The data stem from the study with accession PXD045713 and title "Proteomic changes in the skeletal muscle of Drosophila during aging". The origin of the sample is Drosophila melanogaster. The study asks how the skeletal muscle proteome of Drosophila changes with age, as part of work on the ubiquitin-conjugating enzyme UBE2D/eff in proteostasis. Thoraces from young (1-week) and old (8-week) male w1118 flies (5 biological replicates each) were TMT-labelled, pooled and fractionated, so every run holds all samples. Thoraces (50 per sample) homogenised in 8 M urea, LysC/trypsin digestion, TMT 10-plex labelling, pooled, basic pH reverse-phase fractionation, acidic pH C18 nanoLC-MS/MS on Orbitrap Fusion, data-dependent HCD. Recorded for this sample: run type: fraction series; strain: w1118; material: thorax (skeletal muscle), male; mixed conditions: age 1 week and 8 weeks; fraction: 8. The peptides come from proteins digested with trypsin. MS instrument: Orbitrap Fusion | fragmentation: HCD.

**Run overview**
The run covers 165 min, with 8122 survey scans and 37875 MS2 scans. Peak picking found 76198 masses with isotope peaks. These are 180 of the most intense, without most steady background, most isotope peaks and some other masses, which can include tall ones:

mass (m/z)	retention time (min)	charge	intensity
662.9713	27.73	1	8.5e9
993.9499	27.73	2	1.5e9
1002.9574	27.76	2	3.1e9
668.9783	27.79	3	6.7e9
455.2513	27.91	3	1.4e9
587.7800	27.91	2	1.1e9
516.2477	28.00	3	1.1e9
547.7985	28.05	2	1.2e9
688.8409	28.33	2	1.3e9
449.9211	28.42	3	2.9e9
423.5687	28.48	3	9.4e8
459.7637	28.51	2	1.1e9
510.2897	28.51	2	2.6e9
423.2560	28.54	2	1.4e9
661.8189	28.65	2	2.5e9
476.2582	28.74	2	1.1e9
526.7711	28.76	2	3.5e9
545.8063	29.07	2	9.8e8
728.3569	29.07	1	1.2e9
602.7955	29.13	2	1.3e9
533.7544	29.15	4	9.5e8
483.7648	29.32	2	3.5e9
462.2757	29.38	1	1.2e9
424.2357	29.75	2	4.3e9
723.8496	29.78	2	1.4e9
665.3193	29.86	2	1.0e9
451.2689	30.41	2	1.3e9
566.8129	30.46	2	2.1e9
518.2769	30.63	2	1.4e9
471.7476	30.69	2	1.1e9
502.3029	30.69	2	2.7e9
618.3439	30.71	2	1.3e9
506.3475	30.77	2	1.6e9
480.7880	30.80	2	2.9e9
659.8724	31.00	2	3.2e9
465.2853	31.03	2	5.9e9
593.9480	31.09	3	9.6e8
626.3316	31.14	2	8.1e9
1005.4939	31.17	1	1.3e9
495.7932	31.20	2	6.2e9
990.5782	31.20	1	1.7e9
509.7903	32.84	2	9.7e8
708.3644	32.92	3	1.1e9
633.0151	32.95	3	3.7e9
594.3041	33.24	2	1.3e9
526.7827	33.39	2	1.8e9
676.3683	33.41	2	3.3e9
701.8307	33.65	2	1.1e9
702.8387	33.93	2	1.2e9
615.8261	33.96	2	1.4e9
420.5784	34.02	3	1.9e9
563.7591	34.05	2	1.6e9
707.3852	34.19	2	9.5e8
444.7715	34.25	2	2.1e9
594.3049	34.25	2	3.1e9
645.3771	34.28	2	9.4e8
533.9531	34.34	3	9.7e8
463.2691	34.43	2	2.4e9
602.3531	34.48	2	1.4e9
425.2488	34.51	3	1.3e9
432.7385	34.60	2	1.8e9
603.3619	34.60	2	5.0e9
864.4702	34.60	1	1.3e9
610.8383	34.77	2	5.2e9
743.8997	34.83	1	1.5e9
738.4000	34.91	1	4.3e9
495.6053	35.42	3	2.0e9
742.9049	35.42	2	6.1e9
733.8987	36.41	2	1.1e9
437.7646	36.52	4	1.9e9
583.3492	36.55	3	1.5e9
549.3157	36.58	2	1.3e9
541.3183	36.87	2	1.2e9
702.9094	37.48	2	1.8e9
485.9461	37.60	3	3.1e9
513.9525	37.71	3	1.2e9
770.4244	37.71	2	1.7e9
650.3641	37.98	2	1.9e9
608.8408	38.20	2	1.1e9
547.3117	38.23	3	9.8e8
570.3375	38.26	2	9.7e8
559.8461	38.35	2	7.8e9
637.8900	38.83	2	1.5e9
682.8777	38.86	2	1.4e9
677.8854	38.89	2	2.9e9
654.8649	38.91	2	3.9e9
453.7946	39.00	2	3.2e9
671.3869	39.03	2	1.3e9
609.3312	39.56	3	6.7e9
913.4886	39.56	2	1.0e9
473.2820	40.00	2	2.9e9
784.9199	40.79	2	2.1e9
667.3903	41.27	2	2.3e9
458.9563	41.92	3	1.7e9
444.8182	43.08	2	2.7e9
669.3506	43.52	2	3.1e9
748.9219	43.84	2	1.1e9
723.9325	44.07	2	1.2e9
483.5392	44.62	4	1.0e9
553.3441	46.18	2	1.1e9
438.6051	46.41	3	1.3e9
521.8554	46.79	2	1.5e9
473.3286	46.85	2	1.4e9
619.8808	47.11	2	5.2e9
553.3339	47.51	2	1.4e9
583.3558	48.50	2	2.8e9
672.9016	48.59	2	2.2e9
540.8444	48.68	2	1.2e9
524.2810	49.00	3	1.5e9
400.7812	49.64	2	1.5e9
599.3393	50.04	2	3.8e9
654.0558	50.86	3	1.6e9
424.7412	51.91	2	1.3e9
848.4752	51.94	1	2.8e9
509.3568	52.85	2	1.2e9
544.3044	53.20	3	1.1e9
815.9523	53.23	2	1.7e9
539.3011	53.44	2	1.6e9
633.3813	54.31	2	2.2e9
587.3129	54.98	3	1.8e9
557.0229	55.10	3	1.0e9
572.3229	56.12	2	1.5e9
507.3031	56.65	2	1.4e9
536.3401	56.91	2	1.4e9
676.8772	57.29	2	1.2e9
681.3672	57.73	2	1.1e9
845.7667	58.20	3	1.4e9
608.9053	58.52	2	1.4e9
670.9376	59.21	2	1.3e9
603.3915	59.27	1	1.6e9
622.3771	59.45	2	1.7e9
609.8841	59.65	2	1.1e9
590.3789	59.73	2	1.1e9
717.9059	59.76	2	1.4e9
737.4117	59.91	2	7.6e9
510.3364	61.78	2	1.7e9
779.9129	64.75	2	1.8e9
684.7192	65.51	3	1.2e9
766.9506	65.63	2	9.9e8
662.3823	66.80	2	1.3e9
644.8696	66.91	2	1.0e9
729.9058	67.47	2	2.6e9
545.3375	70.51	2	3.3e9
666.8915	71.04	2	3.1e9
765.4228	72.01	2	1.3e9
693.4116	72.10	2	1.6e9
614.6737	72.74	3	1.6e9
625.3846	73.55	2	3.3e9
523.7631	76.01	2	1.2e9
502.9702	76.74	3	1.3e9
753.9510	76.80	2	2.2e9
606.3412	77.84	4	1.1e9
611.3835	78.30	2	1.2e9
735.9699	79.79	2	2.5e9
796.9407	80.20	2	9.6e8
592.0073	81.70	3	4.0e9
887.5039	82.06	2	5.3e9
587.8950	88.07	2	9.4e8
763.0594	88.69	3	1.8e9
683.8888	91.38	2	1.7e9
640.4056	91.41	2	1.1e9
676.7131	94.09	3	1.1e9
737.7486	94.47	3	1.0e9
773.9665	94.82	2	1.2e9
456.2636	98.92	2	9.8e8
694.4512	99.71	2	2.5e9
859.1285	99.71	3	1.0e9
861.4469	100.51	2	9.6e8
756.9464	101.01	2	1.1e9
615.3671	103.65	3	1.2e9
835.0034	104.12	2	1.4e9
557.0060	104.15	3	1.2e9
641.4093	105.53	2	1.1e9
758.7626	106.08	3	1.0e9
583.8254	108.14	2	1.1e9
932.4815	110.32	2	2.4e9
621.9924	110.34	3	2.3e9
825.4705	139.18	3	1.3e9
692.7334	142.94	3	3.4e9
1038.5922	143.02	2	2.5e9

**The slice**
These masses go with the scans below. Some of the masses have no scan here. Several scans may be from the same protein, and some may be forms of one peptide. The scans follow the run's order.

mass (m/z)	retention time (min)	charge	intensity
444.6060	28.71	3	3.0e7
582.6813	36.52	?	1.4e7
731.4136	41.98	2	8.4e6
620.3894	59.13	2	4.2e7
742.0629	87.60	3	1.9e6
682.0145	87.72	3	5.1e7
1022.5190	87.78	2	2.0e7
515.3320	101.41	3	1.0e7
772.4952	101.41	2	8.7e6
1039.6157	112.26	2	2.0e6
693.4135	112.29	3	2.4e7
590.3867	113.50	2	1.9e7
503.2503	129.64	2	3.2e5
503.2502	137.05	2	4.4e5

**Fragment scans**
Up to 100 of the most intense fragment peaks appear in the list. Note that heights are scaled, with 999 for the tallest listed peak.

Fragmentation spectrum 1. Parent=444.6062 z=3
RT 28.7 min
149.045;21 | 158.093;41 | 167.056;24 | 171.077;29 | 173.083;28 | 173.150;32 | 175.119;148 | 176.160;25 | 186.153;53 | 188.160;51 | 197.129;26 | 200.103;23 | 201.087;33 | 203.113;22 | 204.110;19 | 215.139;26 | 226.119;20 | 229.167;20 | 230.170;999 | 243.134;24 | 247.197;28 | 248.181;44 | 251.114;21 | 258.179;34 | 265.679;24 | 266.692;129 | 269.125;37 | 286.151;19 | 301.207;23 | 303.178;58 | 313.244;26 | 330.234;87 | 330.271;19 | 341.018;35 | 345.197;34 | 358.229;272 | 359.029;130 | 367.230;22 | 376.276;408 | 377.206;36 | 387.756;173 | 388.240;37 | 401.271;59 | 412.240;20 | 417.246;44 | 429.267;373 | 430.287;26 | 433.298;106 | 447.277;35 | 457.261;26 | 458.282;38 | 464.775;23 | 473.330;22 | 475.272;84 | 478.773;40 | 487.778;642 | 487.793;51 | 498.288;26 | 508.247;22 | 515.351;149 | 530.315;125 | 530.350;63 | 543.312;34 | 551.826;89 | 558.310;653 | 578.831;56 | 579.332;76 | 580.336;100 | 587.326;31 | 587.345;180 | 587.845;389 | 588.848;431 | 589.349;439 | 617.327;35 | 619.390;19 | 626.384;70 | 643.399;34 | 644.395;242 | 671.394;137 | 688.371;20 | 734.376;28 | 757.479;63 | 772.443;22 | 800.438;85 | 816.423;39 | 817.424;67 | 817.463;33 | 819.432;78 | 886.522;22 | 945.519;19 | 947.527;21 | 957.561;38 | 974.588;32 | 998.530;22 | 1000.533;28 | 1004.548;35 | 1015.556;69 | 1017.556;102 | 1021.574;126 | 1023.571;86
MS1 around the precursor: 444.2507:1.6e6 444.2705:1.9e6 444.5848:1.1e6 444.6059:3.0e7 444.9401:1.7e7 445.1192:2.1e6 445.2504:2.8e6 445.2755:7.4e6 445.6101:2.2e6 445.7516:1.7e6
Best match: [+229.1629]-QAEIERK[+229.1629]
Conf.: very strong
Ions assigned:
  230.170 cleaved tag
  258.179 y2-NH3++
  266.692 y2++
  330.234 a1
  358.229 b1
  376.276 y1
  387.756 y4++
  401.271 a2
  412.240 b2-NH3
  429.267 b2
  478.773 b6++
  487.793 y6++
  515.351 y2-NH3
  530.315 a3
  558.310 b3
  643.399 a4
  644.395 y3-NH3
  671.394 b4
  757.479 y4-NH3
  772.443 a5
  800.438 b5
  886.522 y5-NH3
  957.561 y6-NH3
  974.588 y6

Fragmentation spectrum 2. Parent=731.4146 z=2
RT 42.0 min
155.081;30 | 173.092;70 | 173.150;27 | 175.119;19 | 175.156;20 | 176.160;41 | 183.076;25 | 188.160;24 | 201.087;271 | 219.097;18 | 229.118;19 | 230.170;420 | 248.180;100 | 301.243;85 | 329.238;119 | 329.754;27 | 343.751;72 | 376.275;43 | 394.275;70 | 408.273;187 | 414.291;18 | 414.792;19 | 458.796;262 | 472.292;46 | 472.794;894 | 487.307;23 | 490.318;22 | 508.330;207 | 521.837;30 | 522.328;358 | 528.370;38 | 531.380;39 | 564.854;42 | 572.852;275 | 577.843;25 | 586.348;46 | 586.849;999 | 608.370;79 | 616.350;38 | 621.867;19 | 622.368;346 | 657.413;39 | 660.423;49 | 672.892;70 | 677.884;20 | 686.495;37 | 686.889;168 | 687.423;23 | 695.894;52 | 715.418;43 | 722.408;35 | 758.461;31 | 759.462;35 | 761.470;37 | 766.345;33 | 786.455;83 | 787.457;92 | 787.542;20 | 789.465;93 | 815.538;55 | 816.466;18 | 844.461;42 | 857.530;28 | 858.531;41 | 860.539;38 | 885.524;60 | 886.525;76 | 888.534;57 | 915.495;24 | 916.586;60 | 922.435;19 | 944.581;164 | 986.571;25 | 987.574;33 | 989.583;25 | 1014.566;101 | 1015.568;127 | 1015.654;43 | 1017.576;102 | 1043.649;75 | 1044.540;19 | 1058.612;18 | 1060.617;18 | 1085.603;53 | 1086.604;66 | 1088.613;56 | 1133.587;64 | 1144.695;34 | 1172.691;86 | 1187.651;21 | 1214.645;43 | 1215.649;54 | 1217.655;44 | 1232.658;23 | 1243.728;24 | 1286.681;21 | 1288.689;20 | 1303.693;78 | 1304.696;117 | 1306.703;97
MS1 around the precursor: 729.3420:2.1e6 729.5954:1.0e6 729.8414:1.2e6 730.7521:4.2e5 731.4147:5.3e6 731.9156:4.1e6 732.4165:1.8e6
Best match: [+229.1629]-VK[+229.1629]EEVEAEA
Conf.: very strong
Ions assigned:
  201.087 y2-H2O
  219.097 y2
  229.118 internal-EV
  230.170 cleaved tag
  301.243 a1
  329.238 b1
  472.794 b4++
  487.307 internal-K[+229.1629]E
  522.328 b5++
  577.843 b6-H2O++
  586.849 b6++
  616.350 internal-K[+229.1629]EE
  622.368 b7++
  677.884 b8-H2O++
  686.495 b2
  686.889 b8++
  715.418 internal-K[+229.1629]EEV
  722.408 parent-H2O++
  787.542 a3
  815.538 b3
  916.586 a4
  944.581 b4
  1015.654 a5
  1043.649 b5
  1133.587 y8
  1144.695 a6
  1172.691 b6
  1243.728 b7

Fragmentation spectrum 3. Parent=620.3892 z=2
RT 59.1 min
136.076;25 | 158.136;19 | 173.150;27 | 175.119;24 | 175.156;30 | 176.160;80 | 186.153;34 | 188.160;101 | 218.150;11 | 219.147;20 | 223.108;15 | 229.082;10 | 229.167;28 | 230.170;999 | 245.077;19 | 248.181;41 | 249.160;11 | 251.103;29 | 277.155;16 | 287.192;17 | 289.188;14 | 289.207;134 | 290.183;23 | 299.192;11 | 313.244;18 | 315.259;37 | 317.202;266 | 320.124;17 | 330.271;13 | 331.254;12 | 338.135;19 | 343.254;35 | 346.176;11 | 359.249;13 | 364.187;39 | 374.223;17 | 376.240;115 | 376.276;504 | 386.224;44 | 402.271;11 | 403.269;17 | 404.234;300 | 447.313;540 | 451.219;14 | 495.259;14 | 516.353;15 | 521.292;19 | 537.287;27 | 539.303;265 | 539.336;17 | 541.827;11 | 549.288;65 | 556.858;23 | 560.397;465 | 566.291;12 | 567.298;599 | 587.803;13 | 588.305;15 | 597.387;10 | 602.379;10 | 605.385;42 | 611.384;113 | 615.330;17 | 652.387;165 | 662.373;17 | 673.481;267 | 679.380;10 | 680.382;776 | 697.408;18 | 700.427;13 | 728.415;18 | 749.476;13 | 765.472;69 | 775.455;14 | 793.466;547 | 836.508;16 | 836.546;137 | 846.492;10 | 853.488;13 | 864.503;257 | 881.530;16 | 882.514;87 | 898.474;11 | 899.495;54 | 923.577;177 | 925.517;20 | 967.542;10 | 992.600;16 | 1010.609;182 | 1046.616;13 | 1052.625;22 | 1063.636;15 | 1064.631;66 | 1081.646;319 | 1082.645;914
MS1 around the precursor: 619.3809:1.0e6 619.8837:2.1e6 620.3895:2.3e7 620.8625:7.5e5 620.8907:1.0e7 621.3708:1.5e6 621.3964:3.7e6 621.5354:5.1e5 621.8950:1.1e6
Best match: [+229.1629]-SSYLLAK[+229.1629]
Conf.: very strong
Ions assigned:
  136.076 imm. Y
  223.108 internal-SY-CO
  230.170 cleaved tag
  249.160 internal-YL-CO
  251.103 internal-SY
  277.155 internal-YL
  289.207 a1
  317.202 b1
  346.176 internal-SYL-H2O
  359.249 y1-NH3
  364.187 internal-SYL
  376.240 a2
  376.276 y1
  386.224 b2-H2O
  404.234 b2
  447.313 y2
  539.303 a3
  549.288 b3-H2O
  560.397 y3
  567.298 b3
  611.384 parent-H2O++
  652.387 a4
  662.373 b4-H2O
  673.481 y4
  680.382 b4
  765.472 a5
  775.455 b5-H2O
  793.466 b5
  836.508 a6
  836.546 y5
  846.492 b6-H2O
  864.503 b6
  923.577 y6

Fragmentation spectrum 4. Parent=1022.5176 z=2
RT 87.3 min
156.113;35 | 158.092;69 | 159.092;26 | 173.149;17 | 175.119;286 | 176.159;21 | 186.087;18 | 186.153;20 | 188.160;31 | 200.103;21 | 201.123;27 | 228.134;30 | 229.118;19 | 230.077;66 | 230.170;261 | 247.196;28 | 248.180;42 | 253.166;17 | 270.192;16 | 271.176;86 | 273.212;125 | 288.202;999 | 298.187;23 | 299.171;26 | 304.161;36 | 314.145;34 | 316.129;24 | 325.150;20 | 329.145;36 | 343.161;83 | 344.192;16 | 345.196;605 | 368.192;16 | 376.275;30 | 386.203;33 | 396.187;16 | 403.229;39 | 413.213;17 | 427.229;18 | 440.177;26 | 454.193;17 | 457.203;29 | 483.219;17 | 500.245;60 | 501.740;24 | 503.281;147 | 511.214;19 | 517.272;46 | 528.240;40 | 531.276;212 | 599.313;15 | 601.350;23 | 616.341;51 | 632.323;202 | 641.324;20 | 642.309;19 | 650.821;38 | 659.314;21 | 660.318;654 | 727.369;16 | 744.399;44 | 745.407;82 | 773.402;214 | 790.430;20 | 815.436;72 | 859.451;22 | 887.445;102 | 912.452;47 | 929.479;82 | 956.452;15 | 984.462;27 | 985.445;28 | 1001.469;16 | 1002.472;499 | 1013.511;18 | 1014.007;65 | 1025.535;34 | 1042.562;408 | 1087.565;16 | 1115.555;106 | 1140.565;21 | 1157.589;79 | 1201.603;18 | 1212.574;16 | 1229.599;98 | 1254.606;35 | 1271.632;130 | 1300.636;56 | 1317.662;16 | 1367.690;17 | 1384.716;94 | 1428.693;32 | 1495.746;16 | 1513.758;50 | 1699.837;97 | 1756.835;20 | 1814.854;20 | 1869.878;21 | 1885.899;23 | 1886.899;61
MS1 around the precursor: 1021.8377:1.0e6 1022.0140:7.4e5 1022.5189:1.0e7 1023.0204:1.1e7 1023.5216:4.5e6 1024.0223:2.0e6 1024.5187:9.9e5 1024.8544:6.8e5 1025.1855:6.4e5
Best match: [+229.1629]-DWEINDLNAQVNDLR
Conf.: very strong
Ions assigned:
  158.092 y1-NH3
  159.092 imm. W
  175.119 y1
  186.087 internal-NA
  200.103 internal-AQ
  201.123 internal-DL-CO
  228.134 internal-IN
  229.118 internal-DL
  230.077 internal-ND
  230.170 cleaved tag
  270.192 y2-H2O
  271.176 y2-NH3
  288.202 y2
  299.171 internal-LNA
  314.145 internal-NAQ
  316.129 internal-WE
  329.145 internal-VND
  343.161 internal-IND
  345.196 b1
  386.203 y3-NH3
  403.229 y3
  413.213 internal-NAQV
  427.229 internal-LNAQ
  457.203 internal-NDLN
  500.245 y4-NH3
  503.281 a2
  517.272 y4
  531.276 b2
  599.313 y5-NH3
  616.341 y5
  632.323 a3
  642.309 b3-H2O
  660.318 b3
  727.369 y6-NH3
  744.399 y6
  745.407 a4
  773.402 b4
  815.436 y7
  859.451 a5
  887.445 b5
  912.452 y8-NH3
  929.479 y8
  984.462 b6-H2O
  985.445 b6-NH3
  1002.472 b6
  1013.511 parent-H2O++
  1014.007 parent-NH3++
  1025.535 y9-NH3
  1042.562 y9
  1087.565 a7
  1115.555 b7
  1140.565 y10-NH3
  1157.589 y10
  1201.603 a8
  1212.574 b8-NH3
  1229.599 b8
  1254.606 y11-NH3
  1271.632 y11
  1300.636 b9
  1367.690 y12-NH3
  1384.716 y12
  1428.693 b10
  1495.746 y13-H2O
  1513.758 y13
  1699.837 y14
  1756.835 b13

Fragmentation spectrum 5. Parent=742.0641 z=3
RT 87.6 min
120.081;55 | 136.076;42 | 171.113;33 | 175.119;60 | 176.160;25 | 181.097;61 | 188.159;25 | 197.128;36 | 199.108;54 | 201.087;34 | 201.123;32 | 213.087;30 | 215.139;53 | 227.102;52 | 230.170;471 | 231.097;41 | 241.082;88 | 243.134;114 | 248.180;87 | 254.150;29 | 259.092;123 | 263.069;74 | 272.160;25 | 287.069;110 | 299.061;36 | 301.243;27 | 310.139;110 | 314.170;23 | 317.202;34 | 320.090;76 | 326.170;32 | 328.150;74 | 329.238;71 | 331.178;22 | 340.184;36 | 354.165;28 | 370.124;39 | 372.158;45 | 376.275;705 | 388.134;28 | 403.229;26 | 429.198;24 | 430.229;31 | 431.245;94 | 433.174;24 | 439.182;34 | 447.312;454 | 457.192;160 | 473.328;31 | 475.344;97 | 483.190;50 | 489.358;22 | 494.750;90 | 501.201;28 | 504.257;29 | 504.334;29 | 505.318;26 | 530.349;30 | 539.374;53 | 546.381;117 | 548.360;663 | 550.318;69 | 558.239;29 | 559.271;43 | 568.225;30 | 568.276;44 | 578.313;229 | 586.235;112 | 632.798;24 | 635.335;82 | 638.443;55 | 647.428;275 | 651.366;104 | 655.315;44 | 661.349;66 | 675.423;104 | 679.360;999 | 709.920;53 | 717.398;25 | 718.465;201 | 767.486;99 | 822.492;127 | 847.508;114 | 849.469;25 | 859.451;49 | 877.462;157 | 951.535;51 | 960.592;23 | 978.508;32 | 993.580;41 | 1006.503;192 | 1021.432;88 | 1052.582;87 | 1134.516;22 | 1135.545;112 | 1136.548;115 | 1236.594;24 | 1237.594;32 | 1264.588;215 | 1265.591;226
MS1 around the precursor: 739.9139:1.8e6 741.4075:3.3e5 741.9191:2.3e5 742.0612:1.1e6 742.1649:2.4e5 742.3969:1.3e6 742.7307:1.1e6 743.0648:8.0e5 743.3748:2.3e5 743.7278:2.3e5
Best match: [+229.1629]-SNFTPTEEELEAVTAK[+229.1629]
Conf.: very strong
Ions assigned:
  120.081 imm. F
  171.113 internal-AV
  181.097 internal-TP-H2O
  199.108 internal-TP
  201.087 internal-EA
  201.123 internal-VT
  213.087 internal-TE-H2O
  215.139 internal-EL-CO
  230.170 cleaved tag
  231.097 internal-TE
  241.082 internal-EE-H2O
  243.134 internal-EL
  254.150 internal-AVT-H2O
  259.092 internal-EE
  272.160 internal-AVT
  310.139 internal-PTE-H2O
  314.170 internal-LEA
  317.202 b1
  328.150 internal-PTE
  370.124 internal-EEE-H2O
  376.275 y1
  388.134 internal-EEE
  429.198 internal-TPTE
  431.245 b2
  447.312 y2
  457.192 internal-PTEE
  530.349 y3-H2O
  548.360 y3
  550.318 a3
  578.313 b3
  586.235 internal-PTEEE
  647.428 y4
  651.366 a4
  661.349 b4-H2O
  679.360 b4
  718.465 y5
  847.508 y6
  849.469 a6
  859.451 b6-H2O
  877.462 b6
  960.592 y7
  978.508 a7
  1006.503 b7
  1135.545 b8
  1136.548 b8 M+1
  1236.594 a9
  1237.594 a9 M+1
  1264.588 b9
  1265.591 b9 M+1

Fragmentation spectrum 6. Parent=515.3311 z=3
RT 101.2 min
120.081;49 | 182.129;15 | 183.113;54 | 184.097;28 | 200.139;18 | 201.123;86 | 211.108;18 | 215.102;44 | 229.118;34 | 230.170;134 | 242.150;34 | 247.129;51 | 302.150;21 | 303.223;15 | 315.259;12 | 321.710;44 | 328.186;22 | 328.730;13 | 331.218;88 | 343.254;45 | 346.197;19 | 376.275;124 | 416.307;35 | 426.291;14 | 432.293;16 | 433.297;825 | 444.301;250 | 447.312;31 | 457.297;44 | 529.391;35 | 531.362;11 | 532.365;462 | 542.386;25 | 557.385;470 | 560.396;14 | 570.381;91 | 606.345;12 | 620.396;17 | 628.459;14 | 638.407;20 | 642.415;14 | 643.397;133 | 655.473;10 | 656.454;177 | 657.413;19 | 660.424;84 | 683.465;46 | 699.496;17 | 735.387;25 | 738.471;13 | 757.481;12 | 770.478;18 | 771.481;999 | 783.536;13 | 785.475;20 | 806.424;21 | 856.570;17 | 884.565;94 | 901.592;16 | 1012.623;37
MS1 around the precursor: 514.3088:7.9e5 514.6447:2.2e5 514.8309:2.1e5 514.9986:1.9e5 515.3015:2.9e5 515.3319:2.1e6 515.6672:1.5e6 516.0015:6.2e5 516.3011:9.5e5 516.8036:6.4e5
Best match: [+229.1629]-TILVDLQVGK[+229.1629]
Conf.: very strong
Ions assigned:
  201.123 internal-DL-CO
  215.102 internal-VD
  229.118 internal-DL
  230.170 cleaved tag
  242.150 internal-LQ
  303.223 a1
  328.186 internal-LVD
  331.218 b1
  376.275 y1
  416.307 a2
  426.291 b2-H2O
  433.297 y2
  444.301 b2
  529.391 a3
  532.365 y3
  557.385 b3
  628.459 a4
  642.415 y4-H2O
  643.397 y4-NH3
  656.454 b4
  660.424 y4
  771.481 b5
  856.570 a6
  884.565 b6
  1012.623 b7

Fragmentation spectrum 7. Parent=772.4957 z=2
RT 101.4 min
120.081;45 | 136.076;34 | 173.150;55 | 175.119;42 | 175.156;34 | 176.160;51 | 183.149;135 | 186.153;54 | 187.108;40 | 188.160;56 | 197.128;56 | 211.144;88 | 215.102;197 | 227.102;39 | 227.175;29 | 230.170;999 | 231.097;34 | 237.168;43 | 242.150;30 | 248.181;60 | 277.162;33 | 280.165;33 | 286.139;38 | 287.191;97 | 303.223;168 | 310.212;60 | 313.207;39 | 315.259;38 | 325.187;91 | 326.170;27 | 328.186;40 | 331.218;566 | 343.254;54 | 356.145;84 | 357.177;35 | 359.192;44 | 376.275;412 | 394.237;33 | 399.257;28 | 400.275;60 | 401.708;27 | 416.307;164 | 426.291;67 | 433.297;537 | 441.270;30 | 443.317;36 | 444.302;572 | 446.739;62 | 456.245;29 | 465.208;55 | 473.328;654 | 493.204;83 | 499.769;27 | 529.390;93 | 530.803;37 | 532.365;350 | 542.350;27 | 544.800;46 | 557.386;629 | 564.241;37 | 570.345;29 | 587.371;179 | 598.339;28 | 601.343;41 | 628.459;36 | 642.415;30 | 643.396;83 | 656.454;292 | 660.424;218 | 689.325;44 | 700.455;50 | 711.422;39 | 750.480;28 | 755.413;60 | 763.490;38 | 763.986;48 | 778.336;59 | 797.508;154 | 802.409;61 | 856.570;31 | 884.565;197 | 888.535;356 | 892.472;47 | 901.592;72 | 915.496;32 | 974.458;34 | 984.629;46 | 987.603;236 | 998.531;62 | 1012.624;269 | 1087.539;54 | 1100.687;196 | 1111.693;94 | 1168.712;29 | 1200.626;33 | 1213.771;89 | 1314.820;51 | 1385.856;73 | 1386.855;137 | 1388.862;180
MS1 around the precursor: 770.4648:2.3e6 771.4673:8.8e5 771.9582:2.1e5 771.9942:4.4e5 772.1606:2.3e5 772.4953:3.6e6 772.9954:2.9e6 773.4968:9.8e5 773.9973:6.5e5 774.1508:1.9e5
Same neutral mass as scan 6, at another charge and at about the same time. The peaks in common include that scan's b3, b4, b6, b7, y1, y2, y3 and y4.
Best match: [+229.1629]-TILVDLQVGK[+229.1629]
Conf.: very strong
Ions assigned:
  187.108 internal-VD-CO
  215.102 internal-VD
  227.175 internal-IL
  230.170 cleaved tag
  242.150 internal-LQ
  303.223 a1
  328.186 internal-LVD
  331.218 b1
  357.177 internal-DLQ
  376.275 y1
  416.307 a2
  426.291 b2-H2O
  433.297 y2
  441.270 internal-ILVD
  444.302 b2
  456.245 internal-VDLQ
  529.390 a3
  532.365 y3
  557.386 b3
  628.459 a4
  642.415 y4-H2O
  643.396 y4-NH3
  656.454 b4
  660.424 y4
  763.490 parent-H2O++
  763.986 parent-NH3++
  856.570 a6
  884.565 b6
  888.535 y6
  984.629 a7
  987.603 y7
  1012.624 b7
  1100.687 y8
  1111.693 b8
  1168.712 b9
  1213.771 y9

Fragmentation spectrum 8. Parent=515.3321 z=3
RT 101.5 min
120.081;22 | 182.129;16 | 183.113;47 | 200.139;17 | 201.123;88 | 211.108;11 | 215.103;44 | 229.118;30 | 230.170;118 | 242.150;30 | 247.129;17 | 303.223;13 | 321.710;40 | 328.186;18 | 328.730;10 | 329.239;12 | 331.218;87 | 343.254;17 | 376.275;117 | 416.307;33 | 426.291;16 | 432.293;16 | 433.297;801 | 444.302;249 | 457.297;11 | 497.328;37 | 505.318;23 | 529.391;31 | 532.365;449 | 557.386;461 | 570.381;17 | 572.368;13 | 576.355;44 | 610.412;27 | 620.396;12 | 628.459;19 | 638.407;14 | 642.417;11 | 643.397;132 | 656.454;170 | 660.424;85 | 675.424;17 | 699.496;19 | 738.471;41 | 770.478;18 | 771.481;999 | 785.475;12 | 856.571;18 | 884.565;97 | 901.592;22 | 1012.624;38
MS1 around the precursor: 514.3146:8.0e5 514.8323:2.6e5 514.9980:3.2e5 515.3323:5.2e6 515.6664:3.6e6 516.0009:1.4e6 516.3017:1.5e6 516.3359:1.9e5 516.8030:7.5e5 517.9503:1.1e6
Same neutral mass as scan 7, in a different charge state and at about the same time. Shared peaks include scan 7's b3, b4, b6, b7, y1, y2, y3 and y4.
Best match: [+229.1629]-TILVDLQVGK[+229.1629]
Conf.: very strong
Ions assigned:
  201.123 internal-DL-CO
  215.103 internal-VD
  229.118 internal-DL
  230.170 cleaved tag
  242.150 internal-LQ
  303.223 a1
  328.186 internal-LVD
  331.218 b1
  376.275 y1
  416.307 a2
  426.291 b2-H2O
  433.297 y2
  444.302 b2
  529.391 a3
  532.365 y3
  557.386 b3
  628.459 a4
  642.417 y4-H2O
  643.397 y4-NH3
  656.454 b4
  660.424 y4
  771.481 b5
  856.571 a6
  884.565 b6
  1012.624 b7

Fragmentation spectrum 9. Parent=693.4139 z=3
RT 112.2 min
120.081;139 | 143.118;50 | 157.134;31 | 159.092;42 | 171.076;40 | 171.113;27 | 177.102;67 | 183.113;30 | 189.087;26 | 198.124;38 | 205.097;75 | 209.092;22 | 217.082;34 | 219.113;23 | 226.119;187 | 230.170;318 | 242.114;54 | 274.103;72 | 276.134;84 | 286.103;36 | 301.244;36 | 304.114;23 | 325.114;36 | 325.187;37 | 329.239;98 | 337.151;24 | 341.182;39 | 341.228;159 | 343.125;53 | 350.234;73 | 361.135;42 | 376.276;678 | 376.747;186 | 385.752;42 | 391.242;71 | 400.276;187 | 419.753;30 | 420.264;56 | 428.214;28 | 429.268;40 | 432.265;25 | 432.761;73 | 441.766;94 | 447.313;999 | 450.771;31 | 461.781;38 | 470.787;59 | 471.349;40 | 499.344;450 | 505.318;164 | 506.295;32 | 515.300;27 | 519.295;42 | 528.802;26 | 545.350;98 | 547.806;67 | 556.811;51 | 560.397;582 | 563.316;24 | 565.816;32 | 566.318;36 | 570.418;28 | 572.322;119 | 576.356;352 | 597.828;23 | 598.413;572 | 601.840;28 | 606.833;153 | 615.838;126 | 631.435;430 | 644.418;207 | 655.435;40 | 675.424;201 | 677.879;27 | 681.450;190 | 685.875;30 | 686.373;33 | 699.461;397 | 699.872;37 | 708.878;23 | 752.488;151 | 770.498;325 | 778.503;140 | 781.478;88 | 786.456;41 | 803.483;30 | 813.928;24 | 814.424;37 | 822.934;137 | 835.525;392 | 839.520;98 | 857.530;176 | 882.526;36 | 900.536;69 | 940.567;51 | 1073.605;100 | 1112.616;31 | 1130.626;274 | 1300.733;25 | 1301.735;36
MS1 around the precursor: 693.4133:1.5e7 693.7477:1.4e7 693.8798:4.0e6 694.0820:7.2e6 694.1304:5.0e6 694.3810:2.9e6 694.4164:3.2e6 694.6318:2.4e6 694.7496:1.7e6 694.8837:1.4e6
Best match: [+229.1629]-VAVVTASTDGIGFAIAK[+229.1629]
Conf.: very strong
Ions assigned:
  120.081 imm. F
  143.118 internal-AV-CO
  171.076 internal-ST-H2O
  171.113 internal-AV
  177.102 internal-GF-CO
  189.087 internal-ST
  205.097 internal-GF
  217.082 internal-TD
  219.113 internal-FA
  230.170 cleaved tag
  274.103 internal-TDG
  276.134 internal-GFA
  286.103 internal-STD-H2O
  301.244 a1
  304.114 internal-STD
  329.239 b1
  361.135 internal-STDG
  376.276 y1
  400.276 b2
  447.313 y2
  471.349 a3
  499.344 b3
  560.397 y3
  570.418 a4
  598.413 b4
  631.435 y4
  681.450 b5-H2O
  699.461 b5
  752.488 b6-H2O
  770.498 b6
  778.503 y5
  835.525 y6
  839.520 b7-H2O
  857.530 b7
  940.567 b8-H2O
  1073.605 b9
  1112.616 b10-H2O
  1130.626 b10
  1300.733 b12
  1301.735 b12 M+1

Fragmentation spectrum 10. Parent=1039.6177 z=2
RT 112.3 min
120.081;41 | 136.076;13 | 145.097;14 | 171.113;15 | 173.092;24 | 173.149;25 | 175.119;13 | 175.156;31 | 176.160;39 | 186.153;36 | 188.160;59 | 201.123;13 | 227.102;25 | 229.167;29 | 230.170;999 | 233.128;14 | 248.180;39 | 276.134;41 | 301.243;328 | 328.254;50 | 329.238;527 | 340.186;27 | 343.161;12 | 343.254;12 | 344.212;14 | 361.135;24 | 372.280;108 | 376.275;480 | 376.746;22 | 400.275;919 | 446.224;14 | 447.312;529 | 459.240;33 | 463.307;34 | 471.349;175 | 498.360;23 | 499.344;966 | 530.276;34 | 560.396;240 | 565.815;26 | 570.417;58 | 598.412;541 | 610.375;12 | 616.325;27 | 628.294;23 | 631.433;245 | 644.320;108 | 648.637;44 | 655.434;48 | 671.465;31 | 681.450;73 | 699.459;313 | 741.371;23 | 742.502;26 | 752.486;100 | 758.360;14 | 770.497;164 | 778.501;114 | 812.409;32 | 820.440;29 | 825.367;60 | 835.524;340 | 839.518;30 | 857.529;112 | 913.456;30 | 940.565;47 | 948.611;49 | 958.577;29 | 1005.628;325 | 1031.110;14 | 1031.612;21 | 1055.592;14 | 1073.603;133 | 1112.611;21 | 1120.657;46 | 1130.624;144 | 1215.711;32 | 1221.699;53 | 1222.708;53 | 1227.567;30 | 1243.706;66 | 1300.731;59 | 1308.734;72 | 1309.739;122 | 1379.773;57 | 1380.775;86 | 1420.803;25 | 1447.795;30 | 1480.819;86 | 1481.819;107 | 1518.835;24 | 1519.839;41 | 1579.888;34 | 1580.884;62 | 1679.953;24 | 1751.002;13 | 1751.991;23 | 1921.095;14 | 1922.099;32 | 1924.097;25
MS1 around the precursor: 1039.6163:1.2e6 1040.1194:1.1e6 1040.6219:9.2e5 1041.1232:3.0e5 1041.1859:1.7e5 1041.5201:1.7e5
Same neutral mass as scan 9, in a different charge state and at about the same time. Recurring here: scan 9's b10, b12, y1, y2, y3, y4, y5 and y6.
Best match: [+229.1629]-VAVVTASTDGIGFAIAK[+229.1629]
Conf.: very strong
Ions assigned:
  120.081 imm. F
  145.097 internal-TA-CO
  171.113 internal-AV
  173.092 internal-TA
  201.123 internal-VT
  230.170 cleaved tag
  276.134 internal-GFA
  301.243 a1
  329.238 b1
  343.161 internal-DGIG
  361.135 internal-STDG
  372.280 a2
  376.275 y1
  400.275 b2
  447.312 y2
  471.349 a3
  499.344 b3
  560.396 y3
  570.417 a4
  598.412 b4
  631.433 y4
  671.465 a5
  681.450 b5-H2O
  699.459 b5
  742.502 a6
  752.486 b6-H2O
  770.497 b6
  778.501 y5
  835.524 y6
  839.518 b7-H2O
  857.529 b7
  940.565 b8-H2O
  948.611 y7
  958.577 b8
  1005.628 y8
  1031.110 parent-NH3++
  1031.612 parent-NH3++ M+1
  1055.592 b9-H2O
  1073.603 b9
  1112.611 b10-H2O
  1120.657 y9
  1130.624 b10
  1215.711 a11
  1221.699 y10
  1222.708 y10 M+1
  1243.706 b11
  1300.731 b12
  1308.734 y11
  1379.773 y12
  1380.775 y12 M+1
  1447.795 b13
  1480.819 y13
  1481.819 y13 M+1
  1518.835 b14
  1519.839 b14 M+1
  1579.888 y14
  1580.884 y14 M+1

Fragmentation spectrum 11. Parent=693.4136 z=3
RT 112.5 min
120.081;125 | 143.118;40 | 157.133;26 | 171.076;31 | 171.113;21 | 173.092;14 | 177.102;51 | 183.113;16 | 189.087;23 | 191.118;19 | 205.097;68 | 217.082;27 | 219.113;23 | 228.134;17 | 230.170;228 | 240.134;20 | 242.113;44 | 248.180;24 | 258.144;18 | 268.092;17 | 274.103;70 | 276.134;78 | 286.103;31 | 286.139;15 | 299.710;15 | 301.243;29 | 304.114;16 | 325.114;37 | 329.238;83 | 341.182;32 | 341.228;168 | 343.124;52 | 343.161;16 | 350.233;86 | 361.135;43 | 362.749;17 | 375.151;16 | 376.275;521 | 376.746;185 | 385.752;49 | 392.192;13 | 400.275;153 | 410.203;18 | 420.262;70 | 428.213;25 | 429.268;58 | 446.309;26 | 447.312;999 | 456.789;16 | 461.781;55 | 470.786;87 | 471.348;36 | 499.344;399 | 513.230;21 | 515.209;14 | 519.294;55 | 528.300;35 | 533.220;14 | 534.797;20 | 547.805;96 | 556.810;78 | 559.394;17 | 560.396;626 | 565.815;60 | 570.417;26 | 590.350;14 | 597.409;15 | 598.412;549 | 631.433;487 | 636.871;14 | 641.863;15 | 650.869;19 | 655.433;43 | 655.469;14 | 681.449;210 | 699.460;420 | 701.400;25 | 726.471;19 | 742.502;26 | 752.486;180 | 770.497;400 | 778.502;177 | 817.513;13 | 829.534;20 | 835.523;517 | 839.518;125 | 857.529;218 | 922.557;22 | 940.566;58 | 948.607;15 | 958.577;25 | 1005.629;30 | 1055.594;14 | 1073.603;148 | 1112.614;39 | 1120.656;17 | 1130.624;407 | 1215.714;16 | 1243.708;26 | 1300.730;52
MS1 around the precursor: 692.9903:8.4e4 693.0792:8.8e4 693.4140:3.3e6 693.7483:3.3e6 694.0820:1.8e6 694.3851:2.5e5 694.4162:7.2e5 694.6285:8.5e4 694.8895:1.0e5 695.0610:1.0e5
The same precursor as scan 9 and at about the same time. Shared peaks include scan 9's b10, b12, y1, y2, y3, y4, y5 and y6.
Best match: [+229.1629]-VAVVTASTDGIGFAIAK[+229.1629]
Conf.: very strong
Ions assigned:
  120.081 imm. F
  143.118 internal-AV-CO
  171.076 internal-ST-H2O
  171.113 internal-AV
  173.092 internal-TA
  177.102 internal-GF-CO
  189.087 internal-ST
  191.118 internal-FA-CO
  205.097 internal-GF
  217.082 internal-TD
  219.113 internal-FA
  228.134 internal-GIG
  230.170 cleaved tag
  274.103 internal-TDG
  276.134 internal-GFA
  286.103 internal-STD-H2O
  286.139 internal-DGI
  301.243 a1
  304.114 internal-STD
  329.238 b1
  343.161 internal-DGIG
  361.135 internal-STDG
  375.151 internal-ASTD
  376.275 y1
  400.275 b2
  447.312 y2
  471.348 a3
  499.344 b3
  560.396 y3
  570.417 a4
  598.412 b4
  631.433 y4
  681.449 b5-H2O
  699.460 b5
  742.502 a6
  752.486 b6-H2O
  770.497 b6
  778.502 y5
  829.534 a7
  835.523 y6
  839.518 b7-H2O
  857.529 b7
  940.566 b8-H2O
  948.607 y7
  958.577 b8
  1005.629 y8
  1055.594 b9-H2O
  1073.603 b9
  1112.614 b10-H2O
  1120.656 y9
  1130.624 b10
  1215.714 a11
  1243.708 b11
  1300.730 b12

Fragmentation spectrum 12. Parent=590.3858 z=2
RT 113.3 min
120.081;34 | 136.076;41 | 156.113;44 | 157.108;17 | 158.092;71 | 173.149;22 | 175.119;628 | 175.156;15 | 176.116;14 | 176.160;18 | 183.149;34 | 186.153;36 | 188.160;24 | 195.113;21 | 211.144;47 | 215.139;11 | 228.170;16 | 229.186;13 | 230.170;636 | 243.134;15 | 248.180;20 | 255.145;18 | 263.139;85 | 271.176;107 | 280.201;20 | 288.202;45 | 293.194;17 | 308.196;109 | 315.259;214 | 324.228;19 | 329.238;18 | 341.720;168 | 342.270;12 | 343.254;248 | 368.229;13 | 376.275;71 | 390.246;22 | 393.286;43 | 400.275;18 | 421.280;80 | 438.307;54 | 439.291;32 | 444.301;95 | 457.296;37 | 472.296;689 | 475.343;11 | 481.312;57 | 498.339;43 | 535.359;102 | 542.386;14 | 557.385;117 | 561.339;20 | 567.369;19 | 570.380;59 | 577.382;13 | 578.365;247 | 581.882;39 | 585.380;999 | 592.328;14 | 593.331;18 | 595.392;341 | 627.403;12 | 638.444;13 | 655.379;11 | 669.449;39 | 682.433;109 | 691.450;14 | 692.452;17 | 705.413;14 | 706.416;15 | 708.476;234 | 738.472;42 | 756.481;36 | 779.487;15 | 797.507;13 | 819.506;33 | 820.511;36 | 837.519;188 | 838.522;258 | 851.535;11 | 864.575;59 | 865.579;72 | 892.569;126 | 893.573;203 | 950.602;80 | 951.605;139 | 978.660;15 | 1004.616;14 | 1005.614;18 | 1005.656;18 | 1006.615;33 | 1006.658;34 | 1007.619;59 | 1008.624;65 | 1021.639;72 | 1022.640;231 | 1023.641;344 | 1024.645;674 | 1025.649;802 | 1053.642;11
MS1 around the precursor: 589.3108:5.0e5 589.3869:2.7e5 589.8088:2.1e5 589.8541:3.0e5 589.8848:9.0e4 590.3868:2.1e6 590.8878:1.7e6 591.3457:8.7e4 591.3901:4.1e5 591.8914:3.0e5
Best match: [+229.1629]-IELPPLLR
Conf.: very strong
Ions assigned:
  157.108 y1-H2O
  158.092 y1-NH3
  175.119 y1
  183.149 internal-LP-CO
  195.113 internal-PP
  211.144 internal-LP
  215.139 internal-EL-CO
  230.170 cleaved tag
  243.134 internal-EL
  271.176 y2-NH3
  288.202 y2
  308.196 internal-LPP
  315.259 a1
  324.228 internal-PLL
  343.254 b1
  421.280 internal-LPPL
  444.301 a2
  472.296 b2
  481.312 y4-NH3
  498.339 y4
  557.385 a3
  567.369 b3-H2O
  578.365 y5-NH3
  585.380 b3
  595.392 y5
  682.433 b4
  691.450 y6-NH3
  708.476 y6
  779.487 b5
  819.506 y7-H2O
  837.519 y7
  864.575 a6
  892.569 b6
  1005.656 b7

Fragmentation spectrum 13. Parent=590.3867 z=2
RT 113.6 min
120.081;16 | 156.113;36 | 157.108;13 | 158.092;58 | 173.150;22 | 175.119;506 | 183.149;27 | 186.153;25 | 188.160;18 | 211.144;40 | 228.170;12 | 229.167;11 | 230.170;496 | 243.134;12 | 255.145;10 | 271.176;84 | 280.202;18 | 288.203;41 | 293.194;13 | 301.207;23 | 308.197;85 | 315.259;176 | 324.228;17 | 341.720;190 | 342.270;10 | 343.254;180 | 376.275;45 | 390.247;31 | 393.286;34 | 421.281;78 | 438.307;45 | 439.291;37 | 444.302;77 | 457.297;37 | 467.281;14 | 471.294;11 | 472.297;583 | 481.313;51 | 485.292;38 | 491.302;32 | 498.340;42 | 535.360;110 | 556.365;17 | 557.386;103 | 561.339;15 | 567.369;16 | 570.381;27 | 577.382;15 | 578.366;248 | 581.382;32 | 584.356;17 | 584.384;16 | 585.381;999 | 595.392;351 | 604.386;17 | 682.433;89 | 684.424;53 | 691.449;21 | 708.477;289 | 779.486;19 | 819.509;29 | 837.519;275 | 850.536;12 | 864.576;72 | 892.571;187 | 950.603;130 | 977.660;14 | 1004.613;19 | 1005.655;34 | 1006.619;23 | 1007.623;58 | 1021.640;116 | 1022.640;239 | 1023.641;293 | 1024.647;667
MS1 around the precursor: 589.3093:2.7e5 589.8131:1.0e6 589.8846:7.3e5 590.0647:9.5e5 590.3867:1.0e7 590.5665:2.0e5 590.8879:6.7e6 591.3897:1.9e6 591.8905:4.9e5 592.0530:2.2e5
The same precursor as scan 12 and at about the same time. The peaks in common include scan 12's b6, b7, y1, y2, y4, y5, y6 and y7.
Best match: [+229.1629]-IELPPLLR
Conf.: very strong
Ions assigned:
  157.108 y1-H2O
  158.092 y1-NH3
  175.119 y1
  183.149 internal-LP-CO
  211.144 internal-LP
  230.170 cleaved tag
  243.134 internal-EL
  271.176 y2-NH3
  288.203 y2
  308.197 internal-LPP
  315.259 a1
  324.228 internal-PLL
  343.254 b1
  421.281 internal-LPPL
  444.302 a2
  472.297 b2
  481.313 y4-NH3
  498.340 y4
  557.386 a3
  567.369 b3-H2O
  578.366 y5-NH3
  581.382 parent-H2O++
  585.381 b3
  595.392 y5
  682.433 b4
  691.449 y6-NH3
  708.477 y6
  779.486 b5
  819.509 y7-H2O
  837.519 y7
  864.576 a6
  892.571 b6
  977.660 a7
  1005.655 b7

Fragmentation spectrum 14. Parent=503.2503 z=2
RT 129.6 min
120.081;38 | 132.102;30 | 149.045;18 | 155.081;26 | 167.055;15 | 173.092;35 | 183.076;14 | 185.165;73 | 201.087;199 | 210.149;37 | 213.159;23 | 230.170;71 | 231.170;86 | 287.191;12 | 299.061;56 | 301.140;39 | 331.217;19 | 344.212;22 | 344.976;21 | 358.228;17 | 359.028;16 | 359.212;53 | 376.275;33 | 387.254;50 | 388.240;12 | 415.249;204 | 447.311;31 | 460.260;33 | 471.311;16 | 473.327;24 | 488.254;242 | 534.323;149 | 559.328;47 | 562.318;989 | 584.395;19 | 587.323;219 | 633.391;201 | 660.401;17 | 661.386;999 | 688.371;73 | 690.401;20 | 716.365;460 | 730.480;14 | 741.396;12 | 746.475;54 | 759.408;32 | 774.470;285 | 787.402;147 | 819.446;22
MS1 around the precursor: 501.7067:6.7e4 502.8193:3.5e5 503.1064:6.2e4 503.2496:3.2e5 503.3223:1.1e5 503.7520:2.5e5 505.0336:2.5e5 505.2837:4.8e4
Best match: [+229.1629]-EEVEAEA
Conf.: weak
Ions assigned:
  201.087 y2-H2O
  230.170 cleaved tag
  331.217 a1
  359.212 b1
  460.260 a2
  488.254 b2
  559.328 a3
  587.323 b3
  688.371 a4
  716.365 b4
  759.408 a5
  787.402 b5

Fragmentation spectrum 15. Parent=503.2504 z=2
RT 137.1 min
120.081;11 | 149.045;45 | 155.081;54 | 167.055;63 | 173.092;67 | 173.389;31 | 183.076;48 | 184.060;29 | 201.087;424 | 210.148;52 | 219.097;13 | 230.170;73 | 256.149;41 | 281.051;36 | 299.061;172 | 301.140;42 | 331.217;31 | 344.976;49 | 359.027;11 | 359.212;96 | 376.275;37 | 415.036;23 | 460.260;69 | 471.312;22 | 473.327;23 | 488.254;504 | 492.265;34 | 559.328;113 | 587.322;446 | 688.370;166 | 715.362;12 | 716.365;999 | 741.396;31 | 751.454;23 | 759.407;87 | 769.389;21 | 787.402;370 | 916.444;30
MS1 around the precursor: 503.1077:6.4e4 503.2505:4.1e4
Against scan 2, this peptide measures about 456.33 Da lighter. Recurring here: that scan's y2. Shifted by that mass: scan 2's b3 to 359.212 (b1 here), b4 to 488.254 (b2 here), b5 to 587.322 (b3 here), b6 to 716.365 (b4 here), b7 to 787.402 (b5 here).
Best match: [+229.1629]-EEVEAEA
Conf.: moderate
Ions assigned:
  201.087 y2-H2O
  219.097 y2
  230.170 cleaved tag
  331.217 a1
  359.212 b1
  460.260 a2
  488.254 b2
  559.328 a3
  587.322 b3
  688.370 a4
  716.365 b4
  759.407 a5
  769.389 b5-H2O
  787.402 b5
  916.444 b6

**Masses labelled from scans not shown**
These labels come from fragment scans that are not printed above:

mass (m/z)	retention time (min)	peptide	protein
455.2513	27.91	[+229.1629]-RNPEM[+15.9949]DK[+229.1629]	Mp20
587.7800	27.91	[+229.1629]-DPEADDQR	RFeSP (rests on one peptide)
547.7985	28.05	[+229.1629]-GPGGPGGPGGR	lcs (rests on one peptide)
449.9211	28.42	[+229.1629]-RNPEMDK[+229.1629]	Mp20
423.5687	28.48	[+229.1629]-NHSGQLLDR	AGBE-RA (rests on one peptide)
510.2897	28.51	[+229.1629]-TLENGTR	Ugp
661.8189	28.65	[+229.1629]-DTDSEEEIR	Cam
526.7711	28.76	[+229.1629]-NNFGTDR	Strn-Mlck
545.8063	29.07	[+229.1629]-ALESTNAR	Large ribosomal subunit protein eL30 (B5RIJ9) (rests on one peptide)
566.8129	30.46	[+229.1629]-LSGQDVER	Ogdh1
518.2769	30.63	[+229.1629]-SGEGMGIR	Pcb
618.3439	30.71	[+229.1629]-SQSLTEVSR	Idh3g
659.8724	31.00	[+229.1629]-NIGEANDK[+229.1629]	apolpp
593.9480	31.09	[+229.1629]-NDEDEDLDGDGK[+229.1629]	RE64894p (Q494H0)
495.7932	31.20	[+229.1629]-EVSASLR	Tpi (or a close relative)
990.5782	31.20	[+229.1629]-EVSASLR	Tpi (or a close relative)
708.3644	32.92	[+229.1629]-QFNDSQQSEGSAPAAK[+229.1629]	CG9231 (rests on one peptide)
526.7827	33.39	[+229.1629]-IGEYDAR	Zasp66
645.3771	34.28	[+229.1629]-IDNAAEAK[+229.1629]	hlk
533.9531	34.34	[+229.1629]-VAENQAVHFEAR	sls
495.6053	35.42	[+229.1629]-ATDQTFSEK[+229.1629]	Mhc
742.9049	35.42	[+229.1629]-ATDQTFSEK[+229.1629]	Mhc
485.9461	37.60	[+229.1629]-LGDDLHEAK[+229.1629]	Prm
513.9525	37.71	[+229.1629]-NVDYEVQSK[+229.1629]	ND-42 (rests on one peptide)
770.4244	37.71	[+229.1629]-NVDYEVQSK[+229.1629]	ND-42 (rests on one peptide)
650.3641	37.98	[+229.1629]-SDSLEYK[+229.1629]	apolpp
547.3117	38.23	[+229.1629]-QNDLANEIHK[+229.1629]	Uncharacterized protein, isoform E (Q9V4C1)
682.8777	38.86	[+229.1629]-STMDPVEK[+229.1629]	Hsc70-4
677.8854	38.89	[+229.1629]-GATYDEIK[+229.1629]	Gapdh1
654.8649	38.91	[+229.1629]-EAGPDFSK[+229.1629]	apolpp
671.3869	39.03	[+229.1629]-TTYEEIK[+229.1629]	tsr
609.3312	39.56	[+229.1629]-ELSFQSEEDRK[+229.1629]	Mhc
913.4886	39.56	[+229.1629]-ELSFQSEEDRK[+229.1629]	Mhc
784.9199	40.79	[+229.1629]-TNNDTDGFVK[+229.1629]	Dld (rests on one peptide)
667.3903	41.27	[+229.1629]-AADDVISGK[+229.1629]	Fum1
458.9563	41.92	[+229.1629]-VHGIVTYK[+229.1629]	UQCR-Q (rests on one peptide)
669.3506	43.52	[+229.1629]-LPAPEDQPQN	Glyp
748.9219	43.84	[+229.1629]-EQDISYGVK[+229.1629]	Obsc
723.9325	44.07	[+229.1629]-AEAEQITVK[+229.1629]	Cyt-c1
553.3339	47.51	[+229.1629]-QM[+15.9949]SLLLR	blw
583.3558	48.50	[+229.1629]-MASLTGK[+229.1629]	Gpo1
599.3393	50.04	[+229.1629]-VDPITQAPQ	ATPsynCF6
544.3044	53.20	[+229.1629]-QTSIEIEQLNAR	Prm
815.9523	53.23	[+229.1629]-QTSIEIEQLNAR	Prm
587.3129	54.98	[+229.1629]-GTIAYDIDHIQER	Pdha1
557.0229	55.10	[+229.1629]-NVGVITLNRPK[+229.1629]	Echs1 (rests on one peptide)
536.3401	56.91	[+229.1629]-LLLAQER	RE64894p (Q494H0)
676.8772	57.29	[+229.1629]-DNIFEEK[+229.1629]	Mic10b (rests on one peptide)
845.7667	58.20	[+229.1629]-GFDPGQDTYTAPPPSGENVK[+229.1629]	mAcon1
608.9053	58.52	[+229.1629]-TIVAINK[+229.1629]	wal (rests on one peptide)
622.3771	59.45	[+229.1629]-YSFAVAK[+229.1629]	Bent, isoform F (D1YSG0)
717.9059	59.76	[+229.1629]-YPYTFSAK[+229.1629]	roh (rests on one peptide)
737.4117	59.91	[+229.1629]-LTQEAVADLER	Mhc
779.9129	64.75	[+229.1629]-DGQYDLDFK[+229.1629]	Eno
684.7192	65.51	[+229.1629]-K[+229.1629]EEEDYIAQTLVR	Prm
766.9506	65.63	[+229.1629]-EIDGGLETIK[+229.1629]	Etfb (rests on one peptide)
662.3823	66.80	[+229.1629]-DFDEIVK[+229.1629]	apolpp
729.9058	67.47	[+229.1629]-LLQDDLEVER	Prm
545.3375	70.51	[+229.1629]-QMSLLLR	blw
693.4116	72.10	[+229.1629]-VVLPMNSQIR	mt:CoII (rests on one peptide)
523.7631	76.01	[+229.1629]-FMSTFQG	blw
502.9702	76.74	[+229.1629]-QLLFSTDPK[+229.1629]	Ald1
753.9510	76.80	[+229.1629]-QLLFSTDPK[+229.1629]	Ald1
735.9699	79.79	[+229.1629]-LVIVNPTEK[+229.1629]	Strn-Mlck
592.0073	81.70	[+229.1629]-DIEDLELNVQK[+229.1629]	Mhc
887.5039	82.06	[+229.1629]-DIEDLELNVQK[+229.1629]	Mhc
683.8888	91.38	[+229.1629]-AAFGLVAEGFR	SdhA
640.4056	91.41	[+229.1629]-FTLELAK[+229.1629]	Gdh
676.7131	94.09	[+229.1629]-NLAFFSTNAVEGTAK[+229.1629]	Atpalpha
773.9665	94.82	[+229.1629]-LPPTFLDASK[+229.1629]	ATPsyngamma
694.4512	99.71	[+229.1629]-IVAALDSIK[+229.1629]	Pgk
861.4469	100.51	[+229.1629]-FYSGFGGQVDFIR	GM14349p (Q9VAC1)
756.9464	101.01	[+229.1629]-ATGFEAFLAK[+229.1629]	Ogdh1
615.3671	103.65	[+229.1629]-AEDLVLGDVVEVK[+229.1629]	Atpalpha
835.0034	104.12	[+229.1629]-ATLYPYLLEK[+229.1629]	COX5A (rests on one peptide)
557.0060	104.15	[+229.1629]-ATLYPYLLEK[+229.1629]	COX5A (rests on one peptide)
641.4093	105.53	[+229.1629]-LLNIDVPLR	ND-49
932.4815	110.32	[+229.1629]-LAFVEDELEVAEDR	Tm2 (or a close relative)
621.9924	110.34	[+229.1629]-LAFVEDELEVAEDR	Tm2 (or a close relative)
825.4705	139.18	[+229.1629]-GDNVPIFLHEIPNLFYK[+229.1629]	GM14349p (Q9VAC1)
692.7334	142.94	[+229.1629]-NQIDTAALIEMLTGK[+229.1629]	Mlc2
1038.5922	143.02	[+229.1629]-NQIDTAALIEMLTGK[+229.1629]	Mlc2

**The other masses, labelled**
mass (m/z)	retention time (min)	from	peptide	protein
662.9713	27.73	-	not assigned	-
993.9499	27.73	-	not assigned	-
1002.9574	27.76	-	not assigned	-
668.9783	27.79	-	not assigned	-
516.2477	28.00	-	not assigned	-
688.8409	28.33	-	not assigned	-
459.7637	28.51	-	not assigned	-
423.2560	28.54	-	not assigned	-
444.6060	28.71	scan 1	[+229.1629]-QAEIERK[+229.1629]	wupA
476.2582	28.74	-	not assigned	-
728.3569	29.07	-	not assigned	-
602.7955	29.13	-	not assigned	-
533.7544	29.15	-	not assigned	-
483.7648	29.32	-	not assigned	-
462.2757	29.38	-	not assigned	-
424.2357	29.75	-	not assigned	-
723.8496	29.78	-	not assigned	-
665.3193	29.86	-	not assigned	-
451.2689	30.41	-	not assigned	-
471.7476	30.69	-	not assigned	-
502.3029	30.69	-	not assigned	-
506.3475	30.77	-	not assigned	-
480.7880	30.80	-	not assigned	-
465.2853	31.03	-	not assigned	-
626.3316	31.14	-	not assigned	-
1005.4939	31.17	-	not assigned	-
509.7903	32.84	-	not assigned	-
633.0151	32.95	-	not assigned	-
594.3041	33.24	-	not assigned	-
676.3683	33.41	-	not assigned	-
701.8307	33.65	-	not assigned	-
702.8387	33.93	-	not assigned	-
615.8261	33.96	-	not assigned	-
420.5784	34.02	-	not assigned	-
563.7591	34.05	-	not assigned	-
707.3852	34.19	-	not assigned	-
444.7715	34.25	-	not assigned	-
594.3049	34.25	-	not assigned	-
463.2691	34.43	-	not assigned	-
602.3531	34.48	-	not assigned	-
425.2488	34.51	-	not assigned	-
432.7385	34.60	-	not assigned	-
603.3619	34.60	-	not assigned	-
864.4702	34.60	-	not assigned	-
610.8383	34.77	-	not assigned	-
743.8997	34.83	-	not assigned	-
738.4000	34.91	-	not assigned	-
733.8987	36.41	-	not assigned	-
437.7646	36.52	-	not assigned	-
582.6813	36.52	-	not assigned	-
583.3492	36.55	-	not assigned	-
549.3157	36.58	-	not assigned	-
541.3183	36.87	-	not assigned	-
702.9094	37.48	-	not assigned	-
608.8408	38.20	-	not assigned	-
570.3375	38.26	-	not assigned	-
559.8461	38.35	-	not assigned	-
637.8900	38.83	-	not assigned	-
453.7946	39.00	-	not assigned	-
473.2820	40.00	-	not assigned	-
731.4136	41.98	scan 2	[+229.1629]-VK[+229.1629]EEVEAEA	wupA
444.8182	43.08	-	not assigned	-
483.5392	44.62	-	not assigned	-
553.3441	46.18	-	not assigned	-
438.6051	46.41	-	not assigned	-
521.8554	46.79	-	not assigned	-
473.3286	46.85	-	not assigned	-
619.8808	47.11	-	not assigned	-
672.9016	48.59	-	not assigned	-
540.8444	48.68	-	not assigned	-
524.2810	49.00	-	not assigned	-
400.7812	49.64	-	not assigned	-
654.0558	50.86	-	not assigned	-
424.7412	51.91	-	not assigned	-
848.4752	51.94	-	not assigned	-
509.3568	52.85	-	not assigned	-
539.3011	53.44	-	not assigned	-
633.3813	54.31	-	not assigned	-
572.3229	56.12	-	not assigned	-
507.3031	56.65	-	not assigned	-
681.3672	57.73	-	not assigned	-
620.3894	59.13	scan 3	[+229.1629]-SSYLLAK[+229.1629]	Dhrs4
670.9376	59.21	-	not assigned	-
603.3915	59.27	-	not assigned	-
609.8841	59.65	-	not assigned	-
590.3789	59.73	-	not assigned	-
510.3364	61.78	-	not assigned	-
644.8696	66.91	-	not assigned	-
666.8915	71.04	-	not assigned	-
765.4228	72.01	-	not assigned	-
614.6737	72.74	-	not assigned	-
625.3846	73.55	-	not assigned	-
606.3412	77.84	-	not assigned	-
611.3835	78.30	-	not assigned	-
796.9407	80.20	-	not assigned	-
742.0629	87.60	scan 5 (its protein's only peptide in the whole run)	[+229.1629]-SNFTPTEEELEAVTAK[+229.1629]	ldbr (rests on one peptide)
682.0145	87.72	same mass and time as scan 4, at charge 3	[+229.1629]-DWEINDLNAQVNDLR	wupA
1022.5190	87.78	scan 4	[+229.1629]-DWEINDLNAQVNDLR	wupA
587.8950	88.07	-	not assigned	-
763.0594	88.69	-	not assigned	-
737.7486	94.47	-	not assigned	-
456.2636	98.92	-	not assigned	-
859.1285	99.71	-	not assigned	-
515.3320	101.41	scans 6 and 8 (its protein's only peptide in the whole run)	[+229.1629]-TILVDLQVGK[+229.1629]	FI19804p1 (I0E2K0) (rests on one peptide)
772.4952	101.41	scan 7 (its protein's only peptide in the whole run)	[+229.1629]-TILVDLQVGK[+229.1629]	FI19804p1 (I0E2K0) (rests on one peptide)
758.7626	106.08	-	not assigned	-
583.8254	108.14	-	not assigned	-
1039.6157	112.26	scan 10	[+229.1629]-VAVVTASTDGIGFAIAK[+229.1629]	Dhrs4
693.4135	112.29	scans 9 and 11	[+229.1629]-VAVVTASTDGIGFAIAK[+229.1629]	Dhrs4
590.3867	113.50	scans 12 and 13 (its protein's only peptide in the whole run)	[+229.1629]-IELPPLLR	mRpS34 (rests on one peptide)
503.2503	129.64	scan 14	[+229.1629]-EEVEAEA (only a guess)	wupA, if the peptide is right
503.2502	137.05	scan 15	[+229.1629]-EEVEAEA (uncertain)	wupA, if the peptide is right

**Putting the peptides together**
- Scans 1, 2 and 4: 3 peptides of Troponin I (wupA, P36188). These scans cover residues 72-78, 182-196 and 261-269 of its 269 residues. Scans 14 and 15 may belong here too.
- Scans 3, 9, 10 and 11: 2 peptides of Dehydrogenase/reductase 4 (Dhrs4, Q9VRJ4). These scans cover residues 73-89 and 183-189 of its 317 residues.